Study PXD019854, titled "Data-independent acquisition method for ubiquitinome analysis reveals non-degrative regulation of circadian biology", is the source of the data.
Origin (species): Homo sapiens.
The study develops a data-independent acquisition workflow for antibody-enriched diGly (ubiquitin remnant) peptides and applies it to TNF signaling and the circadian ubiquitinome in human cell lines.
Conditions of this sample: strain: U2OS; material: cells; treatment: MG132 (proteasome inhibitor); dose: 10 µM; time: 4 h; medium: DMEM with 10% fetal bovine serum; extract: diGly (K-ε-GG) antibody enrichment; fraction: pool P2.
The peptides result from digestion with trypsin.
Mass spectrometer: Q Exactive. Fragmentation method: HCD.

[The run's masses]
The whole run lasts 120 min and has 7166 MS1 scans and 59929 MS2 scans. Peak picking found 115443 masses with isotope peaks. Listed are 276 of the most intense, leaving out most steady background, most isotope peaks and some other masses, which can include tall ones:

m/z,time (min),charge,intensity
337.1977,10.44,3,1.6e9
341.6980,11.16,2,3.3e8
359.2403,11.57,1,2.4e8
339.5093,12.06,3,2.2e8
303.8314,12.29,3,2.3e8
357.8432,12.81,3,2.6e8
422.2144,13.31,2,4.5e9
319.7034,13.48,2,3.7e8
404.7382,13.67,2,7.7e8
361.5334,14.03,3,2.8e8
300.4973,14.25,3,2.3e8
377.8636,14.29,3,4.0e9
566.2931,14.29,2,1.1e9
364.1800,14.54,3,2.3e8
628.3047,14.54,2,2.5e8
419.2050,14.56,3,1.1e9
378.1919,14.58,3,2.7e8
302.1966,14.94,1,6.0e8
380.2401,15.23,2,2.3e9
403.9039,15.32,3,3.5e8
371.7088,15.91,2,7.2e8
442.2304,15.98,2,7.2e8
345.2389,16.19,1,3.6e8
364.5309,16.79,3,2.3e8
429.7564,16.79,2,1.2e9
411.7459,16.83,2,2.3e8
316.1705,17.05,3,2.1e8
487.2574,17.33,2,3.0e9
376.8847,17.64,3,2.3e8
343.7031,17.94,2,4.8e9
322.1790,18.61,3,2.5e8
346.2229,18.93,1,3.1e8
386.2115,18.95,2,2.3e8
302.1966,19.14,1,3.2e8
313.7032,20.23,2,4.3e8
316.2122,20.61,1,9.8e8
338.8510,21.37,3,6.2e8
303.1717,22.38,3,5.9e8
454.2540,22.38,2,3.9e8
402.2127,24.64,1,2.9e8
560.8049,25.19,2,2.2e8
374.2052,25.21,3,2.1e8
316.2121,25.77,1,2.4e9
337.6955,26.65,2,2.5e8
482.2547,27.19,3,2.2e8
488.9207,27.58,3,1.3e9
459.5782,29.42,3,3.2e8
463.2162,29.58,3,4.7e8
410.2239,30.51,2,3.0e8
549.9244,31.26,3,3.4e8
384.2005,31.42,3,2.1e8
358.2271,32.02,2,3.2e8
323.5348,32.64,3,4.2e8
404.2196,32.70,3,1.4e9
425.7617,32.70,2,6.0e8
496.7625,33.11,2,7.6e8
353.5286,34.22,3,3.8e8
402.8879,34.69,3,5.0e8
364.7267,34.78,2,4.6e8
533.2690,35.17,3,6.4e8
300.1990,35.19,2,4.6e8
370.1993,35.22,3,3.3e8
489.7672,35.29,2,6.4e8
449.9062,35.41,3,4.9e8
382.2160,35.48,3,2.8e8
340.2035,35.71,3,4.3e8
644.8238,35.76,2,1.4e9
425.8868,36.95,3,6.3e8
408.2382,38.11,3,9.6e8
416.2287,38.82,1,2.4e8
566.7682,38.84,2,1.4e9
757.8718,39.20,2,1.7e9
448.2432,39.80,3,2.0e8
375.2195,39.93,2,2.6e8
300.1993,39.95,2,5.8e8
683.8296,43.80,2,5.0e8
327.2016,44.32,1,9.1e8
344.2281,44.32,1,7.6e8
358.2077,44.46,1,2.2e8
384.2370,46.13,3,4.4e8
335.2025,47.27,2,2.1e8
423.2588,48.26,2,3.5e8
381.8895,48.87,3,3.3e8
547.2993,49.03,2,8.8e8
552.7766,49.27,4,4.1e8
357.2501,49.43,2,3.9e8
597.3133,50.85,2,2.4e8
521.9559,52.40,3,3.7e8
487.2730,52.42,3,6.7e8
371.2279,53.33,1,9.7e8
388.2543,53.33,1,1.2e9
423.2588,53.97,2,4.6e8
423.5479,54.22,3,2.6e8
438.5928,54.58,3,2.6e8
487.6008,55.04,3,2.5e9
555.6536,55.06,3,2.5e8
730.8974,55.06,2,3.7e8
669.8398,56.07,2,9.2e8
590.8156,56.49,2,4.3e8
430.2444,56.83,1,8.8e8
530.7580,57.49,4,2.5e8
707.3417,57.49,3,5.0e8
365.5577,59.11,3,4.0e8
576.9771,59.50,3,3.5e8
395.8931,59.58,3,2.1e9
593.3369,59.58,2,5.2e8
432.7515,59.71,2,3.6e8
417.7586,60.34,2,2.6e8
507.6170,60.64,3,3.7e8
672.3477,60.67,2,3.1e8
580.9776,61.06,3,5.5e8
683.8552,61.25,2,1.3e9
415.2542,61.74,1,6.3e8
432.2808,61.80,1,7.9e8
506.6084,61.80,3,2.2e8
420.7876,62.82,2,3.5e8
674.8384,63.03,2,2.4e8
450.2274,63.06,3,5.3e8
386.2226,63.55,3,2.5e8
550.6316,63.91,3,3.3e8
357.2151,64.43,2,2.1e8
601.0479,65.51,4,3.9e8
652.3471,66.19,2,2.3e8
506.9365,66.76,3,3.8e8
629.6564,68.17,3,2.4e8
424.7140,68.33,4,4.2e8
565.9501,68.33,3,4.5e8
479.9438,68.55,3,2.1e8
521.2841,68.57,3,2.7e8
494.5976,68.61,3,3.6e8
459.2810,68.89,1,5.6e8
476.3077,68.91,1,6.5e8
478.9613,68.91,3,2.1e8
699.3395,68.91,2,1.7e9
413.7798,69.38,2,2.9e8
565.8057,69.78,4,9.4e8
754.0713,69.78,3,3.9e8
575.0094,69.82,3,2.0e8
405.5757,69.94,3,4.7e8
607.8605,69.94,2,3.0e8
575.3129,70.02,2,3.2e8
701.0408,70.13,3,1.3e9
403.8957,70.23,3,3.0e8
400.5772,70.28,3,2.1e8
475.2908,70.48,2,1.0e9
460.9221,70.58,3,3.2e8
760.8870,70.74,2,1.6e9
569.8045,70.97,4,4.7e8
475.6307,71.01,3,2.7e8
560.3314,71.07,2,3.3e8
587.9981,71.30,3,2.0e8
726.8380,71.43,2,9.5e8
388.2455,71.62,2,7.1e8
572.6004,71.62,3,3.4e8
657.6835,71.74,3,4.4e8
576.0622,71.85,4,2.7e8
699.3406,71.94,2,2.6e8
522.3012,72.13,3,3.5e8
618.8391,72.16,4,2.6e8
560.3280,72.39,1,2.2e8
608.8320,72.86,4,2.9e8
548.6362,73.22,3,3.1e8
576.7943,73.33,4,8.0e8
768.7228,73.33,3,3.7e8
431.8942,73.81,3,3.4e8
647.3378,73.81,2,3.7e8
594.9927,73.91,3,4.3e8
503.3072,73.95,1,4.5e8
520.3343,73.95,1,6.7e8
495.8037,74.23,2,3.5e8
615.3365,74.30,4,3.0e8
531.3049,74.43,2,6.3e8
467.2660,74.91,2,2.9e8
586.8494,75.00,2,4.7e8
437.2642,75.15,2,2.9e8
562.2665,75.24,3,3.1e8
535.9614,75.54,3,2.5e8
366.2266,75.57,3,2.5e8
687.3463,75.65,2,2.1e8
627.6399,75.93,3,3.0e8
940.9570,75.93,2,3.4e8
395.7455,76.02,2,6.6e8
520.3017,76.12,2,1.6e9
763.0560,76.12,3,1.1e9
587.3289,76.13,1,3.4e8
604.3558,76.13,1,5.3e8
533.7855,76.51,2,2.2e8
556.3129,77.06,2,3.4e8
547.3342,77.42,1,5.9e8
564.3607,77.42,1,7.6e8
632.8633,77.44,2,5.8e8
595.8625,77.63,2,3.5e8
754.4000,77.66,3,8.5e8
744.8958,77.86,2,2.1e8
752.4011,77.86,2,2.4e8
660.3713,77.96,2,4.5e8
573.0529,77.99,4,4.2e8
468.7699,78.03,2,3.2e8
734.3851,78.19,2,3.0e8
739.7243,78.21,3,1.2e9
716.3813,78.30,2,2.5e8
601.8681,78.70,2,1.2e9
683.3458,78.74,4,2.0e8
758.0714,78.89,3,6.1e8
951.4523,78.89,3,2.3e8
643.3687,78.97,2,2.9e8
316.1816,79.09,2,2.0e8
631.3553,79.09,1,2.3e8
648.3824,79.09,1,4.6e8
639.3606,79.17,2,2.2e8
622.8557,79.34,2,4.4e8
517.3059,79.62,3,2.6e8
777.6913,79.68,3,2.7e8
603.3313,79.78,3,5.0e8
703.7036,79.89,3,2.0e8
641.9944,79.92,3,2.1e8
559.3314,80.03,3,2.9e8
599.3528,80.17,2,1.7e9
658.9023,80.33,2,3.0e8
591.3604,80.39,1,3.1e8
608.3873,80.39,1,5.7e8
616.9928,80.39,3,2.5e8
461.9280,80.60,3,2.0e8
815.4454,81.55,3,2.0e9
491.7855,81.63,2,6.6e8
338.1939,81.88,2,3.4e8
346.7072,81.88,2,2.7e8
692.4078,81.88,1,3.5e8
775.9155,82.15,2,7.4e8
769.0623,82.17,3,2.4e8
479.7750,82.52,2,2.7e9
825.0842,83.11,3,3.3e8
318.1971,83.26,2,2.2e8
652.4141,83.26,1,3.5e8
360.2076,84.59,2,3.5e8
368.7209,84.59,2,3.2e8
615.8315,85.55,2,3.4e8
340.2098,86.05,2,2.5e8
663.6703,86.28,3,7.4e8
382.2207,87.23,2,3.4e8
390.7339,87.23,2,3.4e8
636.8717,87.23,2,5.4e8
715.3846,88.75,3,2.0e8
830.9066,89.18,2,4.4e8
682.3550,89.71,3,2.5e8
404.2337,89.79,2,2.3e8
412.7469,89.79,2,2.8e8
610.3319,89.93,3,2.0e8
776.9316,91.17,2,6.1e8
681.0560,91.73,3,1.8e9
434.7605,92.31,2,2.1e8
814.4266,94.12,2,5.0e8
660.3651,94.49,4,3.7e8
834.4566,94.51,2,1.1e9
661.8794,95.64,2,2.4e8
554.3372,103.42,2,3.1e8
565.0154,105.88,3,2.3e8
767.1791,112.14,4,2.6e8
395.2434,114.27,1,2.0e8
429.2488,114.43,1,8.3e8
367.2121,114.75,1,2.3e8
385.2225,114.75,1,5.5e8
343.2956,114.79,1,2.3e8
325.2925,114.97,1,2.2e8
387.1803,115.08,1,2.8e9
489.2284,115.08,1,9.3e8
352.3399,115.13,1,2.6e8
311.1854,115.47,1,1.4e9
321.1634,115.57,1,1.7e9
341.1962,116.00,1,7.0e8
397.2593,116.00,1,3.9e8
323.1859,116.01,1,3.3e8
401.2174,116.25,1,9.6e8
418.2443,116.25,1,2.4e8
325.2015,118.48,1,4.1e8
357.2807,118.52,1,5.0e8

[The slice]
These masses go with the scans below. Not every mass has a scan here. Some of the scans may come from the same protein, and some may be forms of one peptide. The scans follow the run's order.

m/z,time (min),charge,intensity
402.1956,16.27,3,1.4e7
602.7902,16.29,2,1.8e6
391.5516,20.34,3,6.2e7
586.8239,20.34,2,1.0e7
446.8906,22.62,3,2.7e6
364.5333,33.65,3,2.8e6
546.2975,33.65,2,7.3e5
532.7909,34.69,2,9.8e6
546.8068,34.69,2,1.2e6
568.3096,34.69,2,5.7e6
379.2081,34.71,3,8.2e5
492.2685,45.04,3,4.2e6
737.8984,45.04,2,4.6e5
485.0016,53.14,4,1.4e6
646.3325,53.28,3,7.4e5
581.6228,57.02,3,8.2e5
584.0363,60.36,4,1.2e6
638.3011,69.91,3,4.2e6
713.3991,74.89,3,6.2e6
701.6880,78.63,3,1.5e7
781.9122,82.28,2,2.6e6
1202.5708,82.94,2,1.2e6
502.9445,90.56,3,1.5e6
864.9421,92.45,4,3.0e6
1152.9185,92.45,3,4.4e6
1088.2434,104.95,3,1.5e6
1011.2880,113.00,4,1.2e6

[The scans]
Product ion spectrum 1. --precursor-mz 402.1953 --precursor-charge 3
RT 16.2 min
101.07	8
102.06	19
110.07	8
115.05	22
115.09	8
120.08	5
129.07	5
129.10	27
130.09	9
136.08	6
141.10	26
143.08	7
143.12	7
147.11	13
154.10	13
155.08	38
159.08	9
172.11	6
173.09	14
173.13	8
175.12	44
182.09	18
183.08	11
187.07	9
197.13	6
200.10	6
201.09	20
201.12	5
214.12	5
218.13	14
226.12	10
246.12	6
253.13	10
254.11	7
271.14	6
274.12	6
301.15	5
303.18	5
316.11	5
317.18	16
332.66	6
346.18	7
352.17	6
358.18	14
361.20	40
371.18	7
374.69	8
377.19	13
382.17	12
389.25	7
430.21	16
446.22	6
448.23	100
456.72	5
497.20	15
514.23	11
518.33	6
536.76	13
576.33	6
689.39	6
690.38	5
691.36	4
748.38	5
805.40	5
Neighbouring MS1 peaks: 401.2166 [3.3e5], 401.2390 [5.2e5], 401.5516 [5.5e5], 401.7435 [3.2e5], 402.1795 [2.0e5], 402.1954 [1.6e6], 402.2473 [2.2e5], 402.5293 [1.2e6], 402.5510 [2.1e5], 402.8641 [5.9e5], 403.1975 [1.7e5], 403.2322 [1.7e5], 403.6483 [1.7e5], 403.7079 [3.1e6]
Ion assignments: y(1) 175.12; y(2) 361.20; y(3) 448.23; y(4) 690.38; y(5) 805.40; b(2) 200.10; b(3) 271.14; b(2)-H2O 182.09; b(2)-NH3 183.08; b(3)-H2O 253.13; b(3)-NH3 254.11; b(4)-H2O 382.17; b(5)-H2O 497.20; a(1) 101.07; a(2) 172.11; internal AED 316.11; E immonium 102.06
Top hit: QAAEDK(gg)SWR (99%)

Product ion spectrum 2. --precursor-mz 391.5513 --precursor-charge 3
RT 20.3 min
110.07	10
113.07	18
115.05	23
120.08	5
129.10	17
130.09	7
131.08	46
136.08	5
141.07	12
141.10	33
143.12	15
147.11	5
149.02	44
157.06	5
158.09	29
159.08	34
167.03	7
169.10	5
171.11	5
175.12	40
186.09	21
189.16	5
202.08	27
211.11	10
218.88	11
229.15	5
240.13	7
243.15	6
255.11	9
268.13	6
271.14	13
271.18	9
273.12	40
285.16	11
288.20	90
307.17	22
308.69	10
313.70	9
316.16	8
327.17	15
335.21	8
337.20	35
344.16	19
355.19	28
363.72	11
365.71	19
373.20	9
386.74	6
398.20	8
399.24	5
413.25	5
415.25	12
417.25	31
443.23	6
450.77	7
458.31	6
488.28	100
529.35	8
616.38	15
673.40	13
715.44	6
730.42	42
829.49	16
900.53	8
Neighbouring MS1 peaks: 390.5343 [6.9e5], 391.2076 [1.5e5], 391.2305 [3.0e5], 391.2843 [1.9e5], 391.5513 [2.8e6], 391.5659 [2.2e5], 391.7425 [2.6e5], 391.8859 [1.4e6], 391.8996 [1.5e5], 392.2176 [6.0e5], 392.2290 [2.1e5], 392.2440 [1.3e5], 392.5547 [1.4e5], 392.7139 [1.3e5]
Ion assignments: y(1) 175.12; y(2) 288.20; y(3) 417.25; y(4) 488.28; y(5) 730.42; y(5)²⁺ 365.71; y(6) 829.49; y(6)²⁺ 415.25; y(7) 900.53; y(7)²⁺ 450.77; b(2) 159.08; b(3) 273.12; b(4) 344.16; b(5) 443.23; y(1)-NH3 158.09; y(2)-NH3 271.18; y(3)-H2O 399.24; b(2)-H2O 141.07; b(3)-H2O 255.11; a(2) 131.08; a(4) 316.16; internal AV-CO 143.12; internal AV 171.11; internal NA 186.09; internal SN 202.08; internal NAV 285.16; internal AVK(gg) 413.25
Top hit: ASNAVK(gg)AEIR (99%)

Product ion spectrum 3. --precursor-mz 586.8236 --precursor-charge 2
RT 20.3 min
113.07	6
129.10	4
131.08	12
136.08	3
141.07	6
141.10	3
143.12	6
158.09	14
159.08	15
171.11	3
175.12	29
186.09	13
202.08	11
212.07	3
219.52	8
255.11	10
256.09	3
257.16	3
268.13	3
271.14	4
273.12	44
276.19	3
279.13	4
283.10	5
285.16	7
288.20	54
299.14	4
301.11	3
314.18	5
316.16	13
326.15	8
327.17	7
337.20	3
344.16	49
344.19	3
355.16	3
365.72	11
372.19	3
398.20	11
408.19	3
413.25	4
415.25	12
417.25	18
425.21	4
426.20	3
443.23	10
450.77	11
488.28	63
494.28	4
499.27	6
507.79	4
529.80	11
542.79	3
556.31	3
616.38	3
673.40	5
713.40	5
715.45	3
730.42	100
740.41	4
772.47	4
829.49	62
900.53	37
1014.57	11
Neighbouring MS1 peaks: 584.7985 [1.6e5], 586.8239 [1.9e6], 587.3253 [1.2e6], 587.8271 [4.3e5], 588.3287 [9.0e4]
The same neutral mass as scan 2, in a different charge state and at about the same time. Recurring here: scan 2's y(3), y(4), y(5), y(5)²⁺, y(6), y(6)²⁺, y(7) and y(7)²⁺.
Ion assignments: y(1) 175.12; y(2) 288.20; y(3) 417.25; y(4) 488.28; y(5) 730.42; y(5)²⁺ 365.72; y(6) 829.49; y(6)²⁺ 415.25; y(7) 900.53; y(7)²⁺ 450.77; y(8) 1014.57; y(8)²⁺ 507.79; b(2) 159.08; b(3) 273.12; b(4) 344.16; b(5) 443.23; y(1)-NH3 158.09; y(5)-NH3 713.40; y(8)-NH3²⁺ 499.27; y(9)-NH3²⁺ 542.79; b(2)-H2O 141.07; b(3)-H2O 255.11; b(3)-NH3 256.09; b(4)-H2O 326.15; b(5)-H2O 425.21; b(5)-NH3 426.20; a(2) 131.08; a(4) 316.16; internal AV-CO 143.12; internal AV 171.11; internal NA 186.09; internal SN 202.08; internal NAV 285.16; internal K(gg)A 314.18; internal SNAV 372.19; internal AVK(gg) 413.25; internal K(gg)AEI 556.31
Top hit: ASNAVK(gg)AEIR (99%)

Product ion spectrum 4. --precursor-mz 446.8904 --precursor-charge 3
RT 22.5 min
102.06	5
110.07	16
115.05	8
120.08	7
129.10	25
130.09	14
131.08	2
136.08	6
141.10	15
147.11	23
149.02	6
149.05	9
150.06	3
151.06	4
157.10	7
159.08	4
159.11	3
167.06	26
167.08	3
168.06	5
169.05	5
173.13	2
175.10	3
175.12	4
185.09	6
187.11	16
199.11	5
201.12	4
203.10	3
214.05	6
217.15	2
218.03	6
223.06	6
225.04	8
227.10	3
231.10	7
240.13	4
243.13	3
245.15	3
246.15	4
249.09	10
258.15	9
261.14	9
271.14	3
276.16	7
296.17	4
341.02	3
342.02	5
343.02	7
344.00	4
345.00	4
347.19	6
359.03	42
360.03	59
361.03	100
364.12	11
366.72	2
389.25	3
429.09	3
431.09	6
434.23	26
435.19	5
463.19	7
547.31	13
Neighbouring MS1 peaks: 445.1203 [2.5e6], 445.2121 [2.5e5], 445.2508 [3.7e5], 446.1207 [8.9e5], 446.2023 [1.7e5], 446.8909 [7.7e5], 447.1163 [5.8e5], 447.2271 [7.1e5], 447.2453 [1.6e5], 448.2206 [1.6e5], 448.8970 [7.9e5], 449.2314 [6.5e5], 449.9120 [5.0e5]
Ion assignments: y(1) 147.11; y(2) 276.16; y(3) 347.19; y(4) 434.23; y(5) 547.31; b(2) 249.09; b(3) 364.12; b(4) 463.19; y(1)-H2O 129.10; y(1)-NH3 130.09; y(2)-H2O 258.15; b(2)-CH4SO 185.09; a(4) 435.19; E immonium 102.06
Top hit: TM(ox)DVSK(gg)LSAEK (99%)

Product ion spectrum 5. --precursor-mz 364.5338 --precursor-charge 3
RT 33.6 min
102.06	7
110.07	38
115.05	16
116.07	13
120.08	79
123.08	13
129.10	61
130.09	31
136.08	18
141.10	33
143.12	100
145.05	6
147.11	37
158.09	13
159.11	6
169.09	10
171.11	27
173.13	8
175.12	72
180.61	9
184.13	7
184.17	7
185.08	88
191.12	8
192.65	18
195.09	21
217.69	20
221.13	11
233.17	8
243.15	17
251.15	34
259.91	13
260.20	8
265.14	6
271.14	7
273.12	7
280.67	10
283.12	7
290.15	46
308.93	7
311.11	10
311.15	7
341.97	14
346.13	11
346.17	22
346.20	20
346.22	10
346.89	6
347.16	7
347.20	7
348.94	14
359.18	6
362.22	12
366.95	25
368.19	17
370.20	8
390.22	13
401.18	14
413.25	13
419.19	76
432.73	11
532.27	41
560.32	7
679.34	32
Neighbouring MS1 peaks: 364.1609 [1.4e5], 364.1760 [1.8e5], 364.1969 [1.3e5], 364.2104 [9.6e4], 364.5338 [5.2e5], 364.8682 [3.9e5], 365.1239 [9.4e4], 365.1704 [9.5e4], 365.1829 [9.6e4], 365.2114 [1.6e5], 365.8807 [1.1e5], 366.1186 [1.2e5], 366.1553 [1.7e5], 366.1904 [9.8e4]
Ion assignments: y(1) 175.12; y(2) 290.15; y(3) 419.19; y(4) 532.27; y(5) 679.34; b(2) 171.11; b(3) 413.25; b(4) 560.32; y(1)-NH3 158.09; y(2)-NH3 273.12; y(3)-H2O 401.18; a(2) 143.12; E immonium 102.06; F immonium 120.08
Top hit: AVK(gg)FIEDR (99%)

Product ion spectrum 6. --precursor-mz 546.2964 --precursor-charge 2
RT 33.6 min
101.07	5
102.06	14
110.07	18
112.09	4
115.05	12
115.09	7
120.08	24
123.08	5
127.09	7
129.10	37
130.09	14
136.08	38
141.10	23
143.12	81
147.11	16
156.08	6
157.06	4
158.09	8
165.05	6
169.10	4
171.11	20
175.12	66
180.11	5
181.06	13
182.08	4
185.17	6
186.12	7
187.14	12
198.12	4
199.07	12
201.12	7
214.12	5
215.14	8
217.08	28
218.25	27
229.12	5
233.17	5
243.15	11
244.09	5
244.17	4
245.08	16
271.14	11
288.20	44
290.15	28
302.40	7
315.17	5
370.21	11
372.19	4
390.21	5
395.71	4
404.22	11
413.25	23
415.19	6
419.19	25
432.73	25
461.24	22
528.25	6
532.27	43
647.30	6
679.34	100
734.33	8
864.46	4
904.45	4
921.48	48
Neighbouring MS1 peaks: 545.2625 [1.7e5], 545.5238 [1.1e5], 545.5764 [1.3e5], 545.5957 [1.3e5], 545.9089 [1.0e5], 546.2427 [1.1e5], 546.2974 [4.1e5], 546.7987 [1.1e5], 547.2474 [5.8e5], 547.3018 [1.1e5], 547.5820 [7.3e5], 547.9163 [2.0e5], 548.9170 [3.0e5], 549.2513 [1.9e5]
Same neutral mass as scan 5, in a different charge state and at about the same time. Shared peaks include scan 5's b(2), b(3), y(1), y(2), y(3), y(4) and y(5).
Ion assignments: y(1) 175.12; y(2) 290.15; y(3) 419.19; y(4) 532.27; y(5) 679.34; y(6) 921.48; y(6)²⁺ 461.24; b(2) 171.11; b(3) 413.25; y(1)-NH3 158.09; y(6)-NH3 904.45; a(2) 143.12; internal ED-CO 217.08; internal ED 245.08; internal K(gg)F 390.21; E immonium 102.06; R-NH3 immonium 112.09; F immonium 120.08
Top hit: AVK(gg)FIEDR (99%)

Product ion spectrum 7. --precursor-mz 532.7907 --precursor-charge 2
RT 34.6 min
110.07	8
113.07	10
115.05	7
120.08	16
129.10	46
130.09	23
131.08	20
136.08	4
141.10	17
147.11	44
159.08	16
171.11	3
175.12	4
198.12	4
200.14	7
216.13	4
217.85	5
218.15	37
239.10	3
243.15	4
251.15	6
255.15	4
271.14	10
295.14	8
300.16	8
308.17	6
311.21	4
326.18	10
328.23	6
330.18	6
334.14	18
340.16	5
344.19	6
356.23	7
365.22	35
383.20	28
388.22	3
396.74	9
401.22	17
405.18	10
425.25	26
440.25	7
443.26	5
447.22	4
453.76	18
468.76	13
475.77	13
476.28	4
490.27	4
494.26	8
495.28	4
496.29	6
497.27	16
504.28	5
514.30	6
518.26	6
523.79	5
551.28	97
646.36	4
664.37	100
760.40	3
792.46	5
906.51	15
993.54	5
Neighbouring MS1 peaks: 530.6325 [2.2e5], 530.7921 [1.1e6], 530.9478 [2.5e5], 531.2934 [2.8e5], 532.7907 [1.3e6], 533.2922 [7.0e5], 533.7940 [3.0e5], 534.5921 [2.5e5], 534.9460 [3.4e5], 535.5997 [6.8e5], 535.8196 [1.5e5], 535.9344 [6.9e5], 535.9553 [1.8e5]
Ion assignments: y(1) 147.11; y(2) 218.15; y(3) 365.22; y(4) 494.26; y(5) 551.28; y(6) 664.37; y(7) 906.51; y(7)²⁺ 453.76; y(8) 993.54; y(8)²⁺ 497.27; b(2) 159.08; b(3) 401.22; b(4) 514.30; y(1)-H2O 129.10; y(1)-NH3 130.09; y(2)-H2O 200.14; y(6)-H2O 646.36; b(3)-H2O 383.20; b(4)-H2O 496.29; a(2) 131.08; precursor-H2O²⁺ 523.79; internal LG 171.11; internal LGE 300.16; internal K(gg)L-CO 328.23; internal SK(gg) 330.18; internal GEF 334.14; internal K(gg)L 356.23; internal GEFA 405.18; internal SK(gg)L 443.26; internal LGEF 447.22; F immonium 120.08
Top hit: ASK(gg)LGEFAK (99%)

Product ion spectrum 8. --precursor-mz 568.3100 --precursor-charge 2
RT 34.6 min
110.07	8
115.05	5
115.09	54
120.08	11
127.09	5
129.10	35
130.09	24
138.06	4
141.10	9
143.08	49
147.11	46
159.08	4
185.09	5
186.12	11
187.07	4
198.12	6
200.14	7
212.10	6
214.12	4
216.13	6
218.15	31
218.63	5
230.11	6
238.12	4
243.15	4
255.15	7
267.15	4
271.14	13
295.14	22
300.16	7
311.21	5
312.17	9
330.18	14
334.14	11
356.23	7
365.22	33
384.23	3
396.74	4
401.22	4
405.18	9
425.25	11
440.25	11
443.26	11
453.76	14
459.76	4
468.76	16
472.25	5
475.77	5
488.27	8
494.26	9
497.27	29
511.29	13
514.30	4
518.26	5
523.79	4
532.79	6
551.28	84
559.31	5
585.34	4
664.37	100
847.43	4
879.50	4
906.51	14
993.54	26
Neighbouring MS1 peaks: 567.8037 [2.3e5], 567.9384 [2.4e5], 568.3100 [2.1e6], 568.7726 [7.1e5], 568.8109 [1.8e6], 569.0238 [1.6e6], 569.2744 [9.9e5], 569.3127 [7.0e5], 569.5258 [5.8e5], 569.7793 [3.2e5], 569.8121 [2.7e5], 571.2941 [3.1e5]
Relative to scan 7, the neutral mass is about 71.04 Da heavier. The two peak together, so the shorter may have broken off the longer in the ion source. Shared peaks include scan 7's y(3), y(4), y(5), y(6), y(7), y(7)²⁺, y(8) and y(8)²⁺. Moved by the same mass: scan 7's b(2) to 230.11 (b(3) here), b(3) to 472.25 (b(4) here), b(4) to 585.34 (b(5) here).
Ion assignments: y(1) 147.11; y(2) 218.15; y(3) 365.22; y(4) 494.26; y(5) 551.28; y(6) 664.37; y(7) 906.51; y(7)²⁺ 453.76; y(8) 993.54; y(8)²⁺ 497.27; y(9)²⁺ 532.79; b(2) 143.08; b(3) 230.11; b(4) 472.25; b(5) 585.34; y(1)-H2O 129.10; y(1)-NH3 130.09; y(2)-H2O 200.14; y(8)-H2O²⁺ 488.27; y(9)-H2O²⁺ 523.79; b(3)-H2O 212.10; a(2) 115.09; precursor-H2O²⁺ 559.31; internal AS 159.08; internal GE 187.07; internal LGE 300.16; internal SK(gg)-H2O 312.17; internal SK(gg) 330.18; internal GEF 334.14; internal K(gg)L 356.23; internal ASK(gg) 401.22; internal GEFA 405.18; internal SK(gg)L-H2O 425.25; internal SK(gg)L 443.26; internal ASK(gg)L 514.30; F immonium 120.08
Top hit: AASK(gg)LGEFAK (99%)

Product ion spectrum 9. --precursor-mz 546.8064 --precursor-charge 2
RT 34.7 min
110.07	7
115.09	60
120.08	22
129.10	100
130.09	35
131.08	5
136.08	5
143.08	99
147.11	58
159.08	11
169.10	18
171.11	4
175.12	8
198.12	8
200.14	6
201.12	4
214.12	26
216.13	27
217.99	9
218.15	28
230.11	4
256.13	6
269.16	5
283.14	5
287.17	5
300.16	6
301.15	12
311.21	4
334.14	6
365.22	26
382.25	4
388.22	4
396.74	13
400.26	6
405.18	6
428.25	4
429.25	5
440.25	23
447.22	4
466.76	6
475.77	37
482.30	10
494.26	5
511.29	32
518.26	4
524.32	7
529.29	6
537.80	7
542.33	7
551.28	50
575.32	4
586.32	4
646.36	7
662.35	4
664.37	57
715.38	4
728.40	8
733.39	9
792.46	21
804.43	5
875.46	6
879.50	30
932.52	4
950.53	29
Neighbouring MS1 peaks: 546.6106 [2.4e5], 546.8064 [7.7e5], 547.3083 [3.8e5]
Against scan 7, this peptide measures about 28.03 Da heavier. The two peak together, so the shorter may have broken off the longer in the ion source. Recurring here: that scan's y(1), y(2), y(3), y(4), y(5) and y(6). Moved by the same mass, divided by the ion's charge: scan 7's b(3) to 429.25 (b(5) here), b(4) to 542.33 (b(6) here), y(8)²⁺ to 511.29 (y(10)²⁺ here).
Ion assignments: y(1) 147.11; y(2) 218.15; y(3) 365.22; y(4) 494.26; y(5) 551.28; y(6) 664.37; y(7) 792.46; y(7)²⁺ 396.74; y(8) 879.50; y(8)²⁺ 440.25; y(9) 950.53; y(9)²⁺ 475.77; y(10)²⁺ 511.29; b(2) 143.08; b(3) 214.12; b(4) 301.15; b(5) 429.25; b(6) 542.33; b(8) 728.40; b(9) 875.46; y(1)-H2O 129.10; y(1)-NH3 130.09; y(2)-H2O 200.14; y(2)-NH3 201.12; y(6)-H2O 646.36; y(7)-NH3²⁺ 388.22; y(9)-H2O 932.52; y(9)-H2O²⁺ 466.76; b(4)-H2O 283.14; b(6)-H2O 524.32; a(2) 115.09; precursor-H2O²⁺ 537.80; internal AS-CO 131.08; internal AS 159.08; internal LG 171.11; internal SK-H2O 198.12; internal SK 216.13; internal AAS 230.11; internal ASK-H2O 269.16; internal ASK 287.17; internal LGE 300.16; internal GEF 334.14; internal ASKL 400.26; internal GEFA 405.18; internal KLGE 428.25; internal LGEF 447.22; F immonium 120.08
Top hit: AAASKLGEFAK (99%)

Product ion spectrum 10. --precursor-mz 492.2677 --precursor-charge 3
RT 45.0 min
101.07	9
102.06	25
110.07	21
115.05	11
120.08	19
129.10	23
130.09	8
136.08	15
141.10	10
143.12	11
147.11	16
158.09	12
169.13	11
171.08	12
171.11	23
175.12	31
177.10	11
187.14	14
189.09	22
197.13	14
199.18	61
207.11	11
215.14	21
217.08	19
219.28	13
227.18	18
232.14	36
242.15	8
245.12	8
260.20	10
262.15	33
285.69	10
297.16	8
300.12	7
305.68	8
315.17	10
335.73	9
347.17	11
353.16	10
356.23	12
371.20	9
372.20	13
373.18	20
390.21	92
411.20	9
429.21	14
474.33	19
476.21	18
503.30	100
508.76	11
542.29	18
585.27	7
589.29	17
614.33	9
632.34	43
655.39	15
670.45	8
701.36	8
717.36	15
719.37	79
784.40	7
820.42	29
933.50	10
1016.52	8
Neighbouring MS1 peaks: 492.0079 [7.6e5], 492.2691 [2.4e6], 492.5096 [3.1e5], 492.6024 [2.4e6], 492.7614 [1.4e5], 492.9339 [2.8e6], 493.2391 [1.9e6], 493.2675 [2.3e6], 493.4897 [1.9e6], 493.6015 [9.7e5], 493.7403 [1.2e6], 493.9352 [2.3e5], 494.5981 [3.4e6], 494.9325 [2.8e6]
Ion assignments: y(1) 175.12; y(2) 262.15; y(3) 390.21; y(4) 503.30; y(5) 632.34; y(6) 719.37; y(7) 820.42; y(8) 933.50; b(2) 171.11; b(4) 542.29; b(5) 655.39; y(1)-NH3 158.09; y(2)-NH3 245.12; y(3)-H2O 372.20; y(3)-NH3 373.18; y(5)-H2O 614.33; y(6)-H2O 701.36; a(2) 143.12; internal TS-H2O 171.08; internal LT-CO 187.14; internal TS 189.09; internal LT-H2O 197.13; internal LT 215.14; internal SE 217.08; internal IQ 242.15; internal K(gg)L 356.23; internal GEK(gg)-H2O 411.20; internal GEK(gg) 429.21; Q immonium 101.07; E immonium 102.06
Top hit: LGEK(gg)LTSEIQSR (99%)

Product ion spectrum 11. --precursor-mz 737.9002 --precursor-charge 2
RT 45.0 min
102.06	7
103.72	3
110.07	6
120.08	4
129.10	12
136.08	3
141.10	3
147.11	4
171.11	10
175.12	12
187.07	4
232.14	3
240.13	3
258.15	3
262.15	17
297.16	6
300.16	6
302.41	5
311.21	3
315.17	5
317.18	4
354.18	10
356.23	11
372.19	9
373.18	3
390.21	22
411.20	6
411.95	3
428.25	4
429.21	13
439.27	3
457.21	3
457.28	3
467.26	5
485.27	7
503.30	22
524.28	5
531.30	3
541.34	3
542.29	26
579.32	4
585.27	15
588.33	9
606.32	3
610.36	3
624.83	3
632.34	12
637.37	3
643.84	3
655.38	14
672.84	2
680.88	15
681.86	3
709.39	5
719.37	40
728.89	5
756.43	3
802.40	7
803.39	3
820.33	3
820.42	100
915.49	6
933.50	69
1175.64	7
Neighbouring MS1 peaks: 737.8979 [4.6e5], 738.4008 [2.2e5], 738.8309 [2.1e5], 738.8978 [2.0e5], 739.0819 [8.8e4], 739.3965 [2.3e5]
The same neutral mass as scan 10, in a different charge state and at about the same time. Shared peaks include scan 10's y(1), y(2), y(3), y(4), y(5), y(6), y(7) and y(8).
Ion assignments: y(1) 175.12; y(2) 262.15; y(3) 390.21; y(4) 503.30; y(5) 632.34; y(6) 719.37; y(7) 820.42; y(8) 933.50; y(9) 1175.64; y(9)²⁺ 588.33; b(2) 171.11; b(3) 300.16; b(4) 542.29; b(5) 655.38; b(6) 756.43; y(3)-NH3 373.18; y(7)-H2O 802.40; y(7)-NH3 803.39; y(8)-H2O 915.49; y(9)-H2O²⁺ 579.32; y(10)-H2O²⁺ 643.84; y(11)-NH3²⁺ 672.84; b(4)-H2O 524.28; b(5)-H2O 637.37; precursor-H2O²⁺ 728.89; internal GE 187.07; internal EK(gg)-H2O 354.18; internal K(gg)L 356.23; internal EK(gg) 372.19; internal GEK(gg)-H2O 411.20; internal GEK(gg) 429.21; internal K(gg)LT-H2O 439.27; internal K(gg)LT 457.28; internal EK(gg)L-H2O 467.26; internal EK(gg)L 485.27; E immonium 102.06
Top hit: LGEK(gg)LTSEIQSR (99%)

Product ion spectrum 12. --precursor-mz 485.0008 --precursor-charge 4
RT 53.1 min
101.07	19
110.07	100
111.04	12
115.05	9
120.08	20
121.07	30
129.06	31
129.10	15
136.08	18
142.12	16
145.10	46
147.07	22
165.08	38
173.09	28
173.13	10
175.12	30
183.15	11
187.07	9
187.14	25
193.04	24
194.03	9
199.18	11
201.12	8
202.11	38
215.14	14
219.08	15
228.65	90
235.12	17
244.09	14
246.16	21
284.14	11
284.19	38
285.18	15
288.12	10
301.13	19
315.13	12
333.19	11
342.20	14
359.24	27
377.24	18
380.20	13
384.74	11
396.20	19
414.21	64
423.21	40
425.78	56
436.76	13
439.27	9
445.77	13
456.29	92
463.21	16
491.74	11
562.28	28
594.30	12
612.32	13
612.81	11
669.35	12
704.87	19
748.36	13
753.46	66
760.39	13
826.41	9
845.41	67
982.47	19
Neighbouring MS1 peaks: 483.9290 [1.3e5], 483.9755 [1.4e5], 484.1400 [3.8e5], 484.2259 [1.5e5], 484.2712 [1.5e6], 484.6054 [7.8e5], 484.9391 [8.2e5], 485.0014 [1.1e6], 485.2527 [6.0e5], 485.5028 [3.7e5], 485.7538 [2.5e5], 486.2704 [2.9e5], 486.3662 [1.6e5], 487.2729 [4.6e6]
Ion assignments: y(1) 175.12; y(3) 463.21; y(4) 562.28; y(5) 748.36; y(6) 845.41; y(6)²⁺ 423.21; y(7) 982.47; y(7)²⁺ 491.74; y(8)²⁺ 612.81; y(9)²⁺ 669.35; y(10)²⁺ 704.87; y(12)²⁺ 826.41; b(2) 215.14; y(11)-NH3²⁺ 760.39; a(2) 187.14; internal TAD 288.12; internal ADQ 315.13; Q immonium 101.07; H immonium 110.07
Top hit: ITADQALK(gg)HPWVC(cam)QR (99%)

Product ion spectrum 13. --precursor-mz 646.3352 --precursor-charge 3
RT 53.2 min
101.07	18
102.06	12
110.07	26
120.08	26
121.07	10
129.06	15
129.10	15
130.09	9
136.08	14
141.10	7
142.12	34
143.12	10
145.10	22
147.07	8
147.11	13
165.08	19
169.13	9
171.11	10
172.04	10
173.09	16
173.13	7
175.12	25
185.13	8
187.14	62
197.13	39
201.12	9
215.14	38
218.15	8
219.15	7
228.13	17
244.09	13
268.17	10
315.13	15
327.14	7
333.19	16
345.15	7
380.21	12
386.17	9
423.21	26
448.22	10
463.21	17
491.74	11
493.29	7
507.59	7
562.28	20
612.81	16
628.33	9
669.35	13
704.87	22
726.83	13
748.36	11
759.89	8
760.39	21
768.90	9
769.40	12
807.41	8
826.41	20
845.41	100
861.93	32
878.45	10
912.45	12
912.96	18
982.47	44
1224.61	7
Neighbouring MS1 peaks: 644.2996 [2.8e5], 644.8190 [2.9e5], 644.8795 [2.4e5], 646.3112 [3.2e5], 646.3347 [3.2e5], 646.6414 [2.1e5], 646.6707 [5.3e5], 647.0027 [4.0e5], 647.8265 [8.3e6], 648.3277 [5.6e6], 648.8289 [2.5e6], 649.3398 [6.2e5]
Same neutral mass as scan 12, in a different charge state and at about the same time. Recurring here: that scan's y(6), y(6)²⁺, y(7), y(7)²⁺, y(8)²⁺, y(9)²⁺, y(10)²⁺ and y(12)²⁺.
Ion assignments: y(1) 175.12; y(3) 463.21; y(4) 562.28; y(5) 748.36; y(6) 845.41; y(6)²⁺ 423.21; y(7) 982.47; y(7)²⁺ 491.74; y(8) 1224.61; y(8)²⁺ 612.81; y(9)²⁺ 669.35; y(10)²⁺ 704.87; y(11)²⁺ 768.90; y(12)²⁺ 826.41; y(13)²⁺ 861.93; y(14)²⁺ 912.45; b(2) 215.14; y(11)-NH3²⁺ 760.39; b(2)-H2O 197.13; b(3)-H2O 268.17; a(2) 187.14; internal TA-CO 145.10; internal TA 173.09; internal AL 185.13; internal DQ 244.09; internal ADQ 315.13; internal K(gg)H 380.21; internal ADQA 386.17; internal LK(gg)H 493.29; Q immonium 101.07; H immonium 110.07; y(11)²⁺ 13C 769.40; y(14)²⁺ 13C 912.96
Top hit: ITADQALK(gg)HPWVC(cam)QR (99%)

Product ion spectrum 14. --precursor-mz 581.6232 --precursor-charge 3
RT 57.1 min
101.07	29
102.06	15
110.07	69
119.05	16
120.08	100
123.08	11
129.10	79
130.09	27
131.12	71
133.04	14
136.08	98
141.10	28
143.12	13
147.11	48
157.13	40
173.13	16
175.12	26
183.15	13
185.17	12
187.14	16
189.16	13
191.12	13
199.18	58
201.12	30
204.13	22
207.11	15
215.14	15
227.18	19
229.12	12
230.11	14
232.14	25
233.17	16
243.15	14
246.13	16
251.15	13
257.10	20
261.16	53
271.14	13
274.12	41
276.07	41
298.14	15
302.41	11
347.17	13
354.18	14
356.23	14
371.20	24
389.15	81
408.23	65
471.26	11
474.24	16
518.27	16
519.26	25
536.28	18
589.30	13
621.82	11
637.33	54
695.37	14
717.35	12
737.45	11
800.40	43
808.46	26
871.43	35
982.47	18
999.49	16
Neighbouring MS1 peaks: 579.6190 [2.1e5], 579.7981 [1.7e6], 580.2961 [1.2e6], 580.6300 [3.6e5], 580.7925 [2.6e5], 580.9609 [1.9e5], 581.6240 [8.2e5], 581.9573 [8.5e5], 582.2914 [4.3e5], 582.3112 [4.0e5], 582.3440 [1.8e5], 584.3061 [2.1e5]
Ion assignments: y(1) 147.11; y(2) 204.13; y(3) 261.16; y(4) 408.23; y(5) 536.28; y(6) 637.33; y(7) 800.40; y(8) 871.43; y(9) 999.49; b(2) 274.12; b(3) 389.15; y(1)-H2O 129.10; y(1)-NH3 130.09; y(3)-H2O 243.15; y(5)-NH3 519.26; y(9)-NH3 982.47; a(2) 246.13; internal DI-CO 201.12; internal DI 229.12; internal TQ 230.11; internal C(cam)D 276.07; internal IK(gg) 356.23; internal K(gg)Q 371.20; internal DIK(gg) 471.26; Q immonium 101.07; F immonium 120.08; C(cam) immonium 133.04; Y immonium 136.08
Top hit: LC(cam)DIK(gg)QAYTQFGGK (99%)

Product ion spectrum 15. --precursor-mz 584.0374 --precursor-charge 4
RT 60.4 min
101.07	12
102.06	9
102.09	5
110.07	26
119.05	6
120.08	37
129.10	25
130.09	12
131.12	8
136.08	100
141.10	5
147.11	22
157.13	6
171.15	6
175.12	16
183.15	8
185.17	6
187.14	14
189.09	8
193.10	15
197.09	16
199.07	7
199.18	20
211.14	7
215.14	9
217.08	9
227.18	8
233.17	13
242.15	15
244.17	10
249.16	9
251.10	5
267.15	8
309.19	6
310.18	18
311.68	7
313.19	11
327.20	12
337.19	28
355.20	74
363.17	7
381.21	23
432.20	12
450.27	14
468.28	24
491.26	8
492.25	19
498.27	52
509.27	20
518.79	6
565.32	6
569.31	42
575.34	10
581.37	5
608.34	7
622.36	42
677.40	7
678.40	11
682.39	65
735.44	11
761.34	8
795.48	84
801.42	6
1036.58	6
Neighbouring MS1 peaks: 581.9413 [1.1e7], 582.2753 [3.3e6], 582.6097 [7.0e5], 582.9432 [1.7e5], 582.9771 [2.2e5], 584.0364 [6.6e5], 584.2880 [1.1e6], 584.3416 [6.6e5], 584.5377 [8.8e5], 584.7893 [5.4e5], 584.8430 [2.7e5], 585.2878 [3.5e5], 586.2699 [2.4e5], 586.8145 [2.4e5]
Ion assignments: y(1) 147.11; y(2) 310.18; y(3) 381.21; y(4) 509.27; y(5) 622.36; y(5)²⁺ 311.68; y(6) 735.44; b(3) 432.20; b(6) 761.34; y(1)-H2O 129.10; y(1)-NH3 130.09; y(4)-H2O 491.26; y(4)-NH3 492.25; a(2) 267.15; internal IQA 313.19; internal QAY 363.17; Q immonium 101.07; E immonium 102.06; H immonium 110.07; F immonium 120.08; Y immonium 136.08
Top hit: FFHSNQK(gg)DTSEYIIQAYK (90%)

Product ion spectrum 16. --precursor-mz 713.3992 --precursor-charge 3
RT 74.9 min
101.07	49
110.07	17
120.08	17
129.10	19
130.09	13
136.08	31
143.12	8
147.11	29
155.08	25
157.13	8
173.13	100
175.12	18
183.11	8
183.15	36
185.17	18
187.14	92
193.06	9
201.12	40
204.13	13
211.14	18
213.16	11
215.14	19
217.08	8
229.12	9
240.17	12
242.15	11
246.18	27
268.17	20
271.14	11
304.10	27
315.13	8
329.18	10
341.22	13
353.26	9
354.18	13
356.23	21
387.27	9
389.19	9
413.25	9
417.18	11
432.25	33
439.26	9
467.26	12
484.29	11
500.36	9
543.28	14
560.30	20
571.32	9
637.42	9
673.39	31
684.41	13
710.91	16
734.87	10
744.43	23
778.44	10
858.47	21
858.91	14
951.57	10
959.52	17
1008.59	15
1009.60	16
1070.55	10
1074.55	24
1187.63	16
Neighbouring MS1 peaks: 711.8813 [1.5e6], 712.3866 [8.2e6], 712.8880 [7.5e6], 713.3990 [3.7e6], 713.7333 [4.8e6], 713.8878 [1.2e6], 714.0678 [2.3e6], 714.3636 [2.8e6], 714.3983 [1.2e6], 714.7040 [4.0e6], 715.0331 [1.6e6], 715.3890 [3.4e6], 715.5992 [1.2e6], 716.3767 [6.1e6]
Ion assignments: y(1) 147.11; y(2) 246.18; y(4) 432.25; y(5) 560.30; y(6) 673.39; y(7) 744.43; y(8) 858.47; y(9) 959.52; y(10) 1074.55; y(11) 1187.63; b(2) 201.12; b(3) 329.18; b(4) 571.32; b(5) 684.41; b(8) 951.57; y(1)-H2O 129.10; y(1)-NH3 130.09; y(5)-NH3 543.28; b(2)-H2O 183.11; a(2) 173.13; internal IGP 268.17; internal QGE 315.13; internal K(gg)IG 413.25; internal PILD 439.26; internal LQK(gg) 484.29; Q immonium 101.07
Top hit: SLQK(gg)IGPILDTNALQGEVK (99%)

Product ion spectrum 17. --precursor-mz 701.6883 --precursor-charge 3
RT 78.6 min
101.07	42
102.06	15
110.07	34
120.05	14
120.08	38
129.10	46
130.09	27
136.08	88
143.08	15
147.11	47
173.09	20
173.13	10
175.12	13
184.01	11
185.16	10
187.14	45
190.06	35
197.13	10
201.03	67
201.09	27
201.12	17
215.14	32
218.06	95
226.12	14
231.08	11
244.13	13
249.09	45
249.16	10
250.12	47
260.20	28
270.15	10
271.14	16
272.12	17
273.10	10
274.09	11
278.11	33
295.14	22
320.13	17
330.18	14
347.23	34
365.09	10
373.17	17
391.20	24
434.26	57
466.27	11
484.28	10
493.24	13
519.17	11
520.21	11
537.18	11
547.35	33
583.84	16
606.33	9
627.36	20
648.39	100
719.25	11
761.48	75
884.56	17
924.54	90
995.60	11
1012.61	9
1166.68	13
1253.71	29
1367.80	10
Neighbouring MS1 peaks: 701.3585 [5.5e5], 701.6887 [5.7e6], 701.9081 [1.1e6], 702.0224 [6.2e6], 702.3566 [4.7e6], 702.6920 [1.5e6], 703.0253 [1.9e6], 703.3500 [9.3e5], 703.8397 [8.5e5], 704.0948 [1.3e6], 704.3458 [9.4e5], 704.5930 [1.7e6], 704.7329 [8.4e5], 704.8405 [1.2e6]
Ion assignments: y(1) 147.11; y(2) 260.20; y(3) 347.23; y(4) 434.26; y(5) 547.35; y(6) 648.39; y(7) 761.48; y(8) 924.54; y(9) 1166.68; y(9)²⁺ 583.84; y(10) 1253.71; y(10)²⁺ 627.36; b(2) 218.06; b(3) 365.09; b(5) 537.18; y(1)-H2O 129.10; y(1)-NH3 130.09; b(5)-H2O 519.17; b(7)-H2O 719.25; a(2) 190.06; internal AA 143.08; internal TA 173.09; internal IS-CO 173.13; internal LT-CO 187.14; internal LT-H2O 197.13; internal AE 201.09; internal IS 201.12; internal LT 215.14; internal TAA-H2O 226.12; internal M(ox)T-H2O 231.08; internal TAA 244.13; internal M(ox)T 249.09; internal AAE 272.12; internal M(ox)TA 320.13; internal SK(gg) 330.18; internal TAAE 373.17; internal SK(gg)Y 493.24; internal ISK(gg)Y 606.33; E immonium 102.06; Y immonium 136.08
Top hit: GC(cam)M(ox)TAAEISK(gg)YLTLSSIK (99%)

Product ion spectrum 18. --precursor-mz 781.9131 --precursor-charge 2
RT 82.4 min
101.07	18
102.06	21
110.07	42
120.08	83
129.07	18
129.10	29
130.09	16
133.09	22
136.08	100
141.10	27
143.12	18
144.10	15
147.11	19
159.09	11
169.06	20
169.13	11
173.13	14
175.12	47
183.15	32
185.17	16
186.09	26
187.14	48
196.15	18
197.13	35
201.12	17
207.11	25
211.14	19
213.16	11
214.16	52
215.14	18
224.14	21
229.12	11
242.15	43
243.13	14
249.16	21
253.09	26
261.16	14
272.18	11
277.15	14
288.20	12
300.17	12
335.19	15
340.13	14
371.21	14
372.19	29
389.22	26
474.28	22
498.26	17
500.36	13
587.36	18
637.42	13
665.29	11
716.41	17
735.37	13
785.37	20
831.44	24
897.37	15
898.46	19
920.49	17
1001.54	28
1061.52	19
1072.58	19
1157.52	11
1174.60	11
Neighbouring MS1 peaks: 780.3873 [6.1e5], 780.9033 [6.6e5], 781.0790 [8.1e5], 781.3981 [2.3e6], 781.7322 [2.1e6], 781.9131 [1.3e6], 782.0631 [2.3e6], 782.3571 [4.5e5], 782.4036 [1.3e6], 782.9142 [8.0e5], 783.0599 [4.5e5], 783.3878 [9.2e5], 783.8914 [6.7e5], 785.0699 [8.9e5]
Ion assignments: y(1) 147.11; y(3) 335.19; y(4) 498.26; y(7) 785.37; y(8) 898.46; y(9) 1061.52; y(10) 1174.60; b(2) 242.15; b(3) 389.22; y(1)-H2O 129.10; y(1)-NH3 130.09; b(2)-H2O 224.14; b(3)-H2O 371.21; b(3)-NH3 372.19; a(1) 101.07; a(2) 214.16; E immonium 102.06; F immonium 120.08; Y immonium 136.08
Top hit: QLFLYLSAEYSTK (99%)

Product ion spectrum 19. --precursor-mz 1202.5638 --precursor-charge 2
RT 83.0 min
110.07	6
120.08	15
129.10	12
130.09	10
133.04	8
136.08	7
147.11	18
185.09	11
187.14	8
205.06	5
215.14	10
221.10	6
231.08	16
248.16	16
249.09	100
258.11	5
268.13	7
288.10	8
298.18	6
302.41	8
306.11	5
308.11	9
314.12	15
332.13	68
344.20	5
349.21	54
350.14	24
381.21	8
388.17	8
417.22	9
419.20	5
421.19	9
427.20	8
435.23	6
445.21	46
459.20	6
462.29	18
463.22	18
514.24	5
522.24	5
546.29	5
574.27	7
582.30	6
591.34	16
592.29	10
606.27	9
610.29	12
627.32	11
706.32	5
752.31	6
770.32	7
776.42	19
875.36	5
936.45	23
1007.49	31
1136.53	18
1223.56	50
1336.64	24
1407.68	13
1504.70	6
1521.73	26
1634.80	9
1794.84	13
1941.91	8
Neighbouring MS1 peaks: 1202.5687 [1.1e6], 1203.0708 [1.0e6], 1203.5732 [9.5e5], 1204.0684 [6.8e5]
Ion assignments: y(1) 147.11; y(2) 248.16; y(3) 349.21; y(4) 462.29; y(5) 591.34; y(7) 776.42; y(8) 936.45; y(9) 1007.49; y(10) 1136.53; y(11) 1223.56; y(12) 1336.64; y(13) 1407.68; y(14) 1521.73; y(15) 1634.80; y(16) 1794.84; y(17) 1941.91; b(2) 249.09; b(3) 350.14; b(4) 463.22; b(5) 610.29; b(6) 770.32; y(1)-H2O 129.10; y(1)-NH3 130.09; y(14)-NH3 1504.70; b(2)-CH4SO 185.09; b(2)-H2O 231.08; b(3)-H2O 332.13; b(4)-H2O 445.21; b(5)-CH4SO 546.29; b(5)-H2O 592.29; b(6)-CH4SO 706.32; b(6)-H2O 752.31; a(2) 221.10; a(4) 435.23; a(5) 582.30; internal TL-CO 187.14; internal TL 215.14; internal QE 258.11; internal FC(cam) 308.11; internal C(cam)IN 388.17; internal LFC(cam) 421.19; internal C(cam)INA 459.20; internal TLFC(cam) 522.24; F immonium 120.08; C(cam) immonium 133.04
Top hit: M(ox)TTLFC(cam)INALSEAC(cam)GQEITTK (99%)

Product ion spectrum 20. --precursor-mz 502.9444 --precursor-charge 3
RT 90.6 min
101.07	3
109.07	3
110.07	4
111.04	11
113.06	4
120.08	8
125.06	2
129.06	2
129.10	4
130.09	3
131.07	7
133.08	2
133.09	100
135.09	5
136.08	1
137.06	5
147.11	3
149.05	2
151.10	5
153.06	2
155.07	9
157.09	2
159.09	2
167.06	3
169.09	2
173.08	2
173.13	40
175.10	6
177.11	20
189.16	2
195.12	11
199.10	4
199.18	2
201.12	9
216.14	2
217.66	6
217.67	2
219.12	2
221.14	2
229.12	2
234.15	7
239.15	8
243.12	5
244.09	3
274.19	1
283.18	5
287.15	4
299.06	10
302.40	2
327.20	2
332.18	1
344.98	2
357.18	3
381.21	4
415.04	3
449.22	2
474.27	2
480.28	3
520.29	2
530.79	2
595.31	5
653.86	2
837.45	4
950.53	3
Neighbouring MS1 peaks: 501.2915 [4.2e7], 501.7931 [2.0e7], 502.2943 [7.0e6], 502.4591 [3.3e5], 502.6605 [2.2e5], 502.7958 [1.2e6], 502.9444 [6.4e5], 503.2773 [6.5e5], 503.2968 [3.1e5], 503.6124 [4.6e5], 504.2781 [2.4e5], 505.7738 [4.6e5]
Ion assignments: y(1) 147.11; y(2) 234.15; y(3) 381.21; y(4) 480.28; y(5) 595.31; y(6) 837.45; y(7) 950.53; y(10)²⁺ 653.86; b(2) 201.12; y(1)-H2O 129.10; y(1)-NH3 130.09; y(2)-H2O 216.14; y(8)-H2O²⁺ 530.79; a(2) 173.13; internal LDQ 357.18; Q immonium 101.07; F immonium 120.08
Top hit: SLLDQLK(gg)DVFSK (99%)

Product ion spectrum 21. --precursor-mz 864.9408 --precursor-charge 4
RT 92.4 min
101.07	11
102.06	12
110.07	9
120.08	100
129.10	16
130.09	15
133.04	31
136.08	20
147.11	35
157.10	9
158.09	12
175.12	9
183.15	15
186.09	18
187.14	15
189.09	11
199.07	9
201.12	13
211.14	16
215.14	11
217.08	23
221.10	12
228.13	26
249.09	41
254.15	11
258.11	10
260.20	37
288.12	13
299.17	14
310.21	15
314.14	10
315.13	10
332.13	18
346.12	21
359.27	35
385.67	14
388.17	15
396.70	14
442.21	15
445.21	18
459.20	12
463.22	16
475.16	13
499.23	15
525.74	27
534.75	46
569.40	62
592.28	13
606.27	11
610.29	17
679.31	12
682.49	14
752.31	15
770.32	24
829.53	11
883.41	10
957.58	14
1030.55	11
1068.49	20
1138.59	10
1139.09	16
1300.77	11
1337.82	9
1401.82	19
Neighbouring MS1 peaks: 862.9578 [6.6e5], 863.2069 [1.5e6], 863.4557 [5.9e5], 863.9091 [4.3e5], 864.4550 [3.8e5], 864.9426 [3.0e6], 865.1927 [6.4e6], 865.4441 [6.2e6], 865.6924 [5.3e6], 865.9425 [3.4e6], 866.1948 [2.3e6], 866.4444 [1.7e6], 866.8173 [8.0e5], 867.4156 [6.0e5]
Compared with scan 19, the neutral mass is about 1052.62 Da heavier. Shared peaks include scan 19's b(2), b(4), b(5), b(6) and y(1). Shifted by that mass: that scan's y(2) to 1300.77 (y(10) here), y(3) to 1401.82 (y(11) here).
Ion assignments: y(1) 147.11; y(2) 260.20; y(3) 359.27; y(5) 569.40; y(6) 682.49; y(7) 829.53; y(8) 957.58; y(10) 1300.77; y(11) 1401.82; y(17)²⁺ 1030.55; y(19)²⁺ 1138.59; b(2) 249.09; b(4) 463.22; b(5) 610.29; b(6) 770.32; b(7) 883.41; b(9) 1068.49; y(1)-H2O 129.10; y(1)-NH3 130.09; y(11)-CH4SO 1337.82; b(3)-H2O 332.13; b(4)-H2O 445.21; b(5)-H2O 592.28; b(6)-H2O 752.31; a(2) 221.10; internal NA-CO 158.09; internal LP-CO 183.15; internal NA 186.09; internal TL-CO 187.14; internal SE-CO 189.09; internal SE-H2O 199.07; internal LS 201.12; internal LP 211.14; internal TL 215.14; internal SE 217.08; internal IN 228.13; internal QE 258.11; internal SEA 288.12; internal INA 299.17; internal PIV 310.21; internal GQE 315.13; internal C(cam)GQ 346.12; internal C(cam)IN 388.17; internal C(cam)INA 459.20; internal C(cam)GQE 475.16; Q immonium 101.07; E immonium 102.06; F immonium 120.08; C(cam) immonium 133.04; y(19)²⁺ 13C 1139.09
Top hit: M(ox)TTLFC(cam)INALSEAC(cam)GQEITTK(gg)QM(ox)LPIVLK (99%)

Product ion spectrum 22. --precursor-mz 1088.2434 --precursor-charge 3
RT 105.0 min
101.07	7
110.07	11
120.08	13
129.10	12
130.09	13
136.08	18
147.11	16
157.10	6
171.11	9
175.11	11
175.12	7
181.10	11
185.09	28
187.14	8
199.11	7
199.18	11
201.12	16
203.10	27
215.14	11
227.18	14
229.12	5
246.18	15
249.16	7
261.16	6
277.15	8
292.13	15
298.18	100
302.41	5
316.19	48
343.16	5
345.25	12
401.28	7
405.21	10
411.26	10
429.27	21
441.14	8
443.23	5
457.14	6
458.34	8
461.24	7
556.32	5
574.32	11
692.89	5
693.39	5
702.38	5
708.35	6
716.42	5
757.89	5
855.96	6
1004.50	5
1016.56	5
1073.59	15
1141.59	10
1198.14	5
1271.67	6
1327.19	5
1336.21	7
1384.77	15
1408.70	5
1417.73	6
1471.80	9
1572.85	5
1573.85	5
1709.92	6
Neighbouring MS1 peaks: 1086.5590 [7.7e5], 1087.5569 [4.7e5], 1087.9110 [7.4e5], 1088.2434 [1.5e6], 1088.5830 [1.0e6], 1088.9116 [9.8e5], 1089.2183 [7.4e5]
Ion assignments: y(1) 147.11; y(2) 246.18; y(3) 345.25; y(4) 458.34; y(6) 716.42; y(9) 1016.56; y(10) 1073.59; y(13) 1384.77; y(13)²⁺ 692.89; y(14) 1471.80; y(15) 1572.85; y(16) 1709.92; y(21)²⁺ 1141.59; y(22)²⁺ 1198.14; y(23)²⁺ 1271.67; b(2) 203.10; b(3) 316.19; b(4) 429.27; y(1)-H2O 129.10; y(1)-NH3 130.09; y(24)-NH3²⁺ 1327.19; b(2)-H2O 185.09; b(3)-H2O 298.18; b(4)-H2O 411.26; b(5)-H2O 574.32; b(6)-H2O 702.38; a(2) 175.11; a(4) 401.28; internal IG 171.11; internal PT-H2O 181.10; internal TI-CO 187.14; internal PT 199.11; internal IL-CO 199.18; internal EV-CO 201.12; internal TI 215.14; internal IL 227.18; internal EV 229.12; internal LY-CO 249.16; internal FL 261.16; internal LY 277.15; internal YQ 292.13; internal NEV 343.16; internal LYQ 405.21; Q immonium 101.07; H immonium 110.07; F immonium 120.08; Y immonium 136.08; y(13)²⁺ 13C 693.39; y(15) 13C 1573.85
Top hit: TTILYQFLMNEVVHTSPTIGSNVEEIVVK at M+1 (98%)

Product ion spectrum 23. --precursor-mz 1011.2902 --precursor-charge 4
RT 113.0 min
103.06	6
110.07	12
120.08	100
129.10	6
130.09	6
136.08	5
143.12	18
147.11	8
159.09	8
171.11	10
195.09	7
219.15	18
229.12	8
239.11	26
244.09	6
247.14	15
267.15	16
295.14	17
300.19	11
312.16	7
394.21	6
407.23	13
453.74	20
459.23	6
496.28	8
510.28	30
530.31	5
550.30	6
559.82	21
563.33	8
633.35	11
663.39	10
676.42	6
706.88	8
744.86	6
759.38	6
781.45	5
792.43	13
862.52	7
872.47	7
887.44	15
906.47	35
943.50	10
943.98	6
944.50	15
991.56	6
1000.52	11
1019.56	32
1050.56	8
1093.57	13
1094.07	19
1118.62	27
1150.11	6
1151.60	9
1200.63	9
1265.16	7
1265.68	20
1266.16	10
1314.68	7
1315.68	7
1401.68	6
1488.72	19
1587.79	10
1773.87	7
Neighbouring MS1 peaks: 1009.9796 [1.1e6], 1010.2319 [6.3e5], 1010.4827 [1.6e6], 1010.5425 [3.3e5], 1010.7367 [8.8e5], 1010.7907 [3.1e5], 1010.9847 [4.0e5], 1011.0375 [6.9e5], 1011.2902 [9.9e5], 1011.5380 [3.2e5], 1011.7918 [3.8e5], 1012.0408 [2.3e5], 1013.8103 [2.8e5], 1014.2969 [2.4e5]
Ion assignments: y(1) 147.11; y(3) 407.23; y(4) 563.33; y(5) 676.42; y(7) 862.52; y(8) 991.56; y(8)²⁺ 496.28; y(9) 1151.60; y(11) 1401.68; y(12) 1488.72; y(12)²⁺ 744.86; y(13) 1587.79; y(14) 1773.87; y(14)²⁺ 887.44; y(15)²⁺ 943.98; y(16)²⁺ 1000.52; y(18)²⁺ 1093.57; y(19)²⁺ 1150.11; y(20)²⁺ 1200.63; y(21)²⁺ 1265.16; b(2) 239.11; b(5) 550.30; b(6) 663.39; b(7) 792.43; b(8) 906.47; b(8)²⁺ 453.74; b(9) 1019.56; b(9)²⁺ 510.28; b(10) 1118.62; b(10)²⁺ 559.82; b(11)²⁺ 633.35; b(12)²⁺ 706.88; y(1)-H2O 129.10; y(1)-NH3 130.09; internal VF-CO 219.15; internal VE 229.12; internal EN 244.09; internal VF 247.14; internal FF-CO 267.15; internal FF 295.14; internal ISV 300.19; internal VFF 394.21; internal LRPY 530.31; H immonium 110.07; F immonium 120.08; Y immonium 136.08; W immonium 159.09; y(18)²⁺ 13C 1094.07
Top hit: THPTLLENLVFFVETISVILWVSSYC(cam)ESVLRPYK at M+2 (99%)

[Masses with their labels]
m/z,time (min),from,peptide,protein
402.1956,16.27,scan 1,QAAEDK(gg)SWR,PPP2R1B (or a close relative)
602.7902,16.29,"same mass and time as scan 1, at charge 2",QAAEDK(gg)SWR,PPP2R1B (or a close relative)
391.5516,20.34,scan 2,ASNAVK(gg)AEIR,PPP2R1B
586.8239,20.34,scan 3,ASNAVK(gg)AEIR,PPP2R1B
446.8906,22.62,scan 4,TM(ox)DVSK(gg)LSAEK,PSMA4
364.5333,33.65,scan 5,AVK(gg)FIEDR,NAA25
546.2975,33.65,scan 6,AVK(gg)FIEDR,NAA25
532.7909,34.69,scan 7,ASK(gg)LGEFAK,PPP2R1B (or a close relative)
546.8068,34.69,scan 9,AAASKLGEFAK,PPP2R1B (or a close relative)
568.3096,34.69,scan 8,AASK(gg)LGEFAK,PPP2R1B (or a close relative)
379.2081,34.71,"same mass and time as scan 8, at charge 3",AASK(gg)LGEFAK,PPP2R1B (or a close relative)
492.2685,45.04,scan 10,LGEK(gg)LTSEIQSR,NAA25
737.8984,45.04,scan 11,LGEK(gg)LTSEIQSR,NAA25
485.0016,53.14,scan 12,ITADQALK(gg)HPWVC(cam)QR,CAMK2G
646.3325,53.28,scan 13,ITADQALK(gg)HPWVC(cam)QR,CAMK2G
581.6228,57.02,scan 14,LC(cam)DIK(gg)QAYTQFGGK,PSMA4
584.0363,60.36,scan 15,FFHSNQK(gg)DTSEYIIQAYK,NAA25
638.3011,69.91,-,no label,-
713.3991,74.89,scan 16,SLQK(gg)IGPILDTNALQGEVK,PPP2R1B
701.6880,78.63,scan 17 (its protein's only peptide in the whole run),GC(cam)M(ox)TAAEISK(gg)YLTLSSIK,ARL5B (rests on one peptide)
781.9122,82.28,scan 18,QLFLYLSAEYSTK,SPCS3
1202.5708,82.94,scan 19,M(ox)TTLFC(cam)INALSEAC(cam)GQEITTK,PPP2R1B
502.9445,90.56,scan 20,SLLDQLK(gg)DVFSK,NAA25
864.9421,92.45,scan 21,M(ox)TTLFC(cam)INALSEAC(cam)GQEITTK(gg)QM(ox)LPIVLK,PPP2R1B
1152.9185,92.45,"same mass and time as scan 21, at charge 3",M(ox)TTLFC(cam)INALSEAC(cam)GQEITTK(gg)QM(ox)LPIVLK,PPP2R1B
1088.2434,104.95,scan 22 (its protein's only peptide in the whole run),TTILYQFLMNEVVHTSPTIGSNVEEIVVK at M+1,ARL5B (rests on one peptide)
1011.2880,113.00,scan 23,THPTLLENLVFFVETISVILWVSSYC(cam)ESVLRPYK at M+2,NAA25

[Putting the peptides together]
- Scans 1, 2, 3, 7, 8, 9, 16, 19 and 21: 8 peptides of Serine/threonine-protein phosphatase 2A 65 kDa regulatory subunit A beta isoform (PPP2R1B, P30154). These scans cover residues 170-179, 196-206, 262-270, 511-539 and 555-573 of its 601 residues. 4 of the peptides could also come from a close relative.
- Scans 4 and 14: 2 peptides of Proteasome subunit alpha type-4 (PSMA4, P25789). These scans cover residues 114-127 and 200-210 of its 261 residues.
- Scans 5, 6, 10, 11, 15, 20 and 23: 5 peptides of N-alpha-acetyltransferase 25, NatB auxiliary subunit (NAA25, Q14CX7). These scans cover residues 220-231, 302-309, 569-586, 807-818 and 833-866 of its 972 residues.
- Scans 17 and 22: 2 peptides of ADP-ribosylation factor-like protein 5B (ARL5B, Q96KC2). These scans cover residues 30-58 and 131-148 of its 179 residues.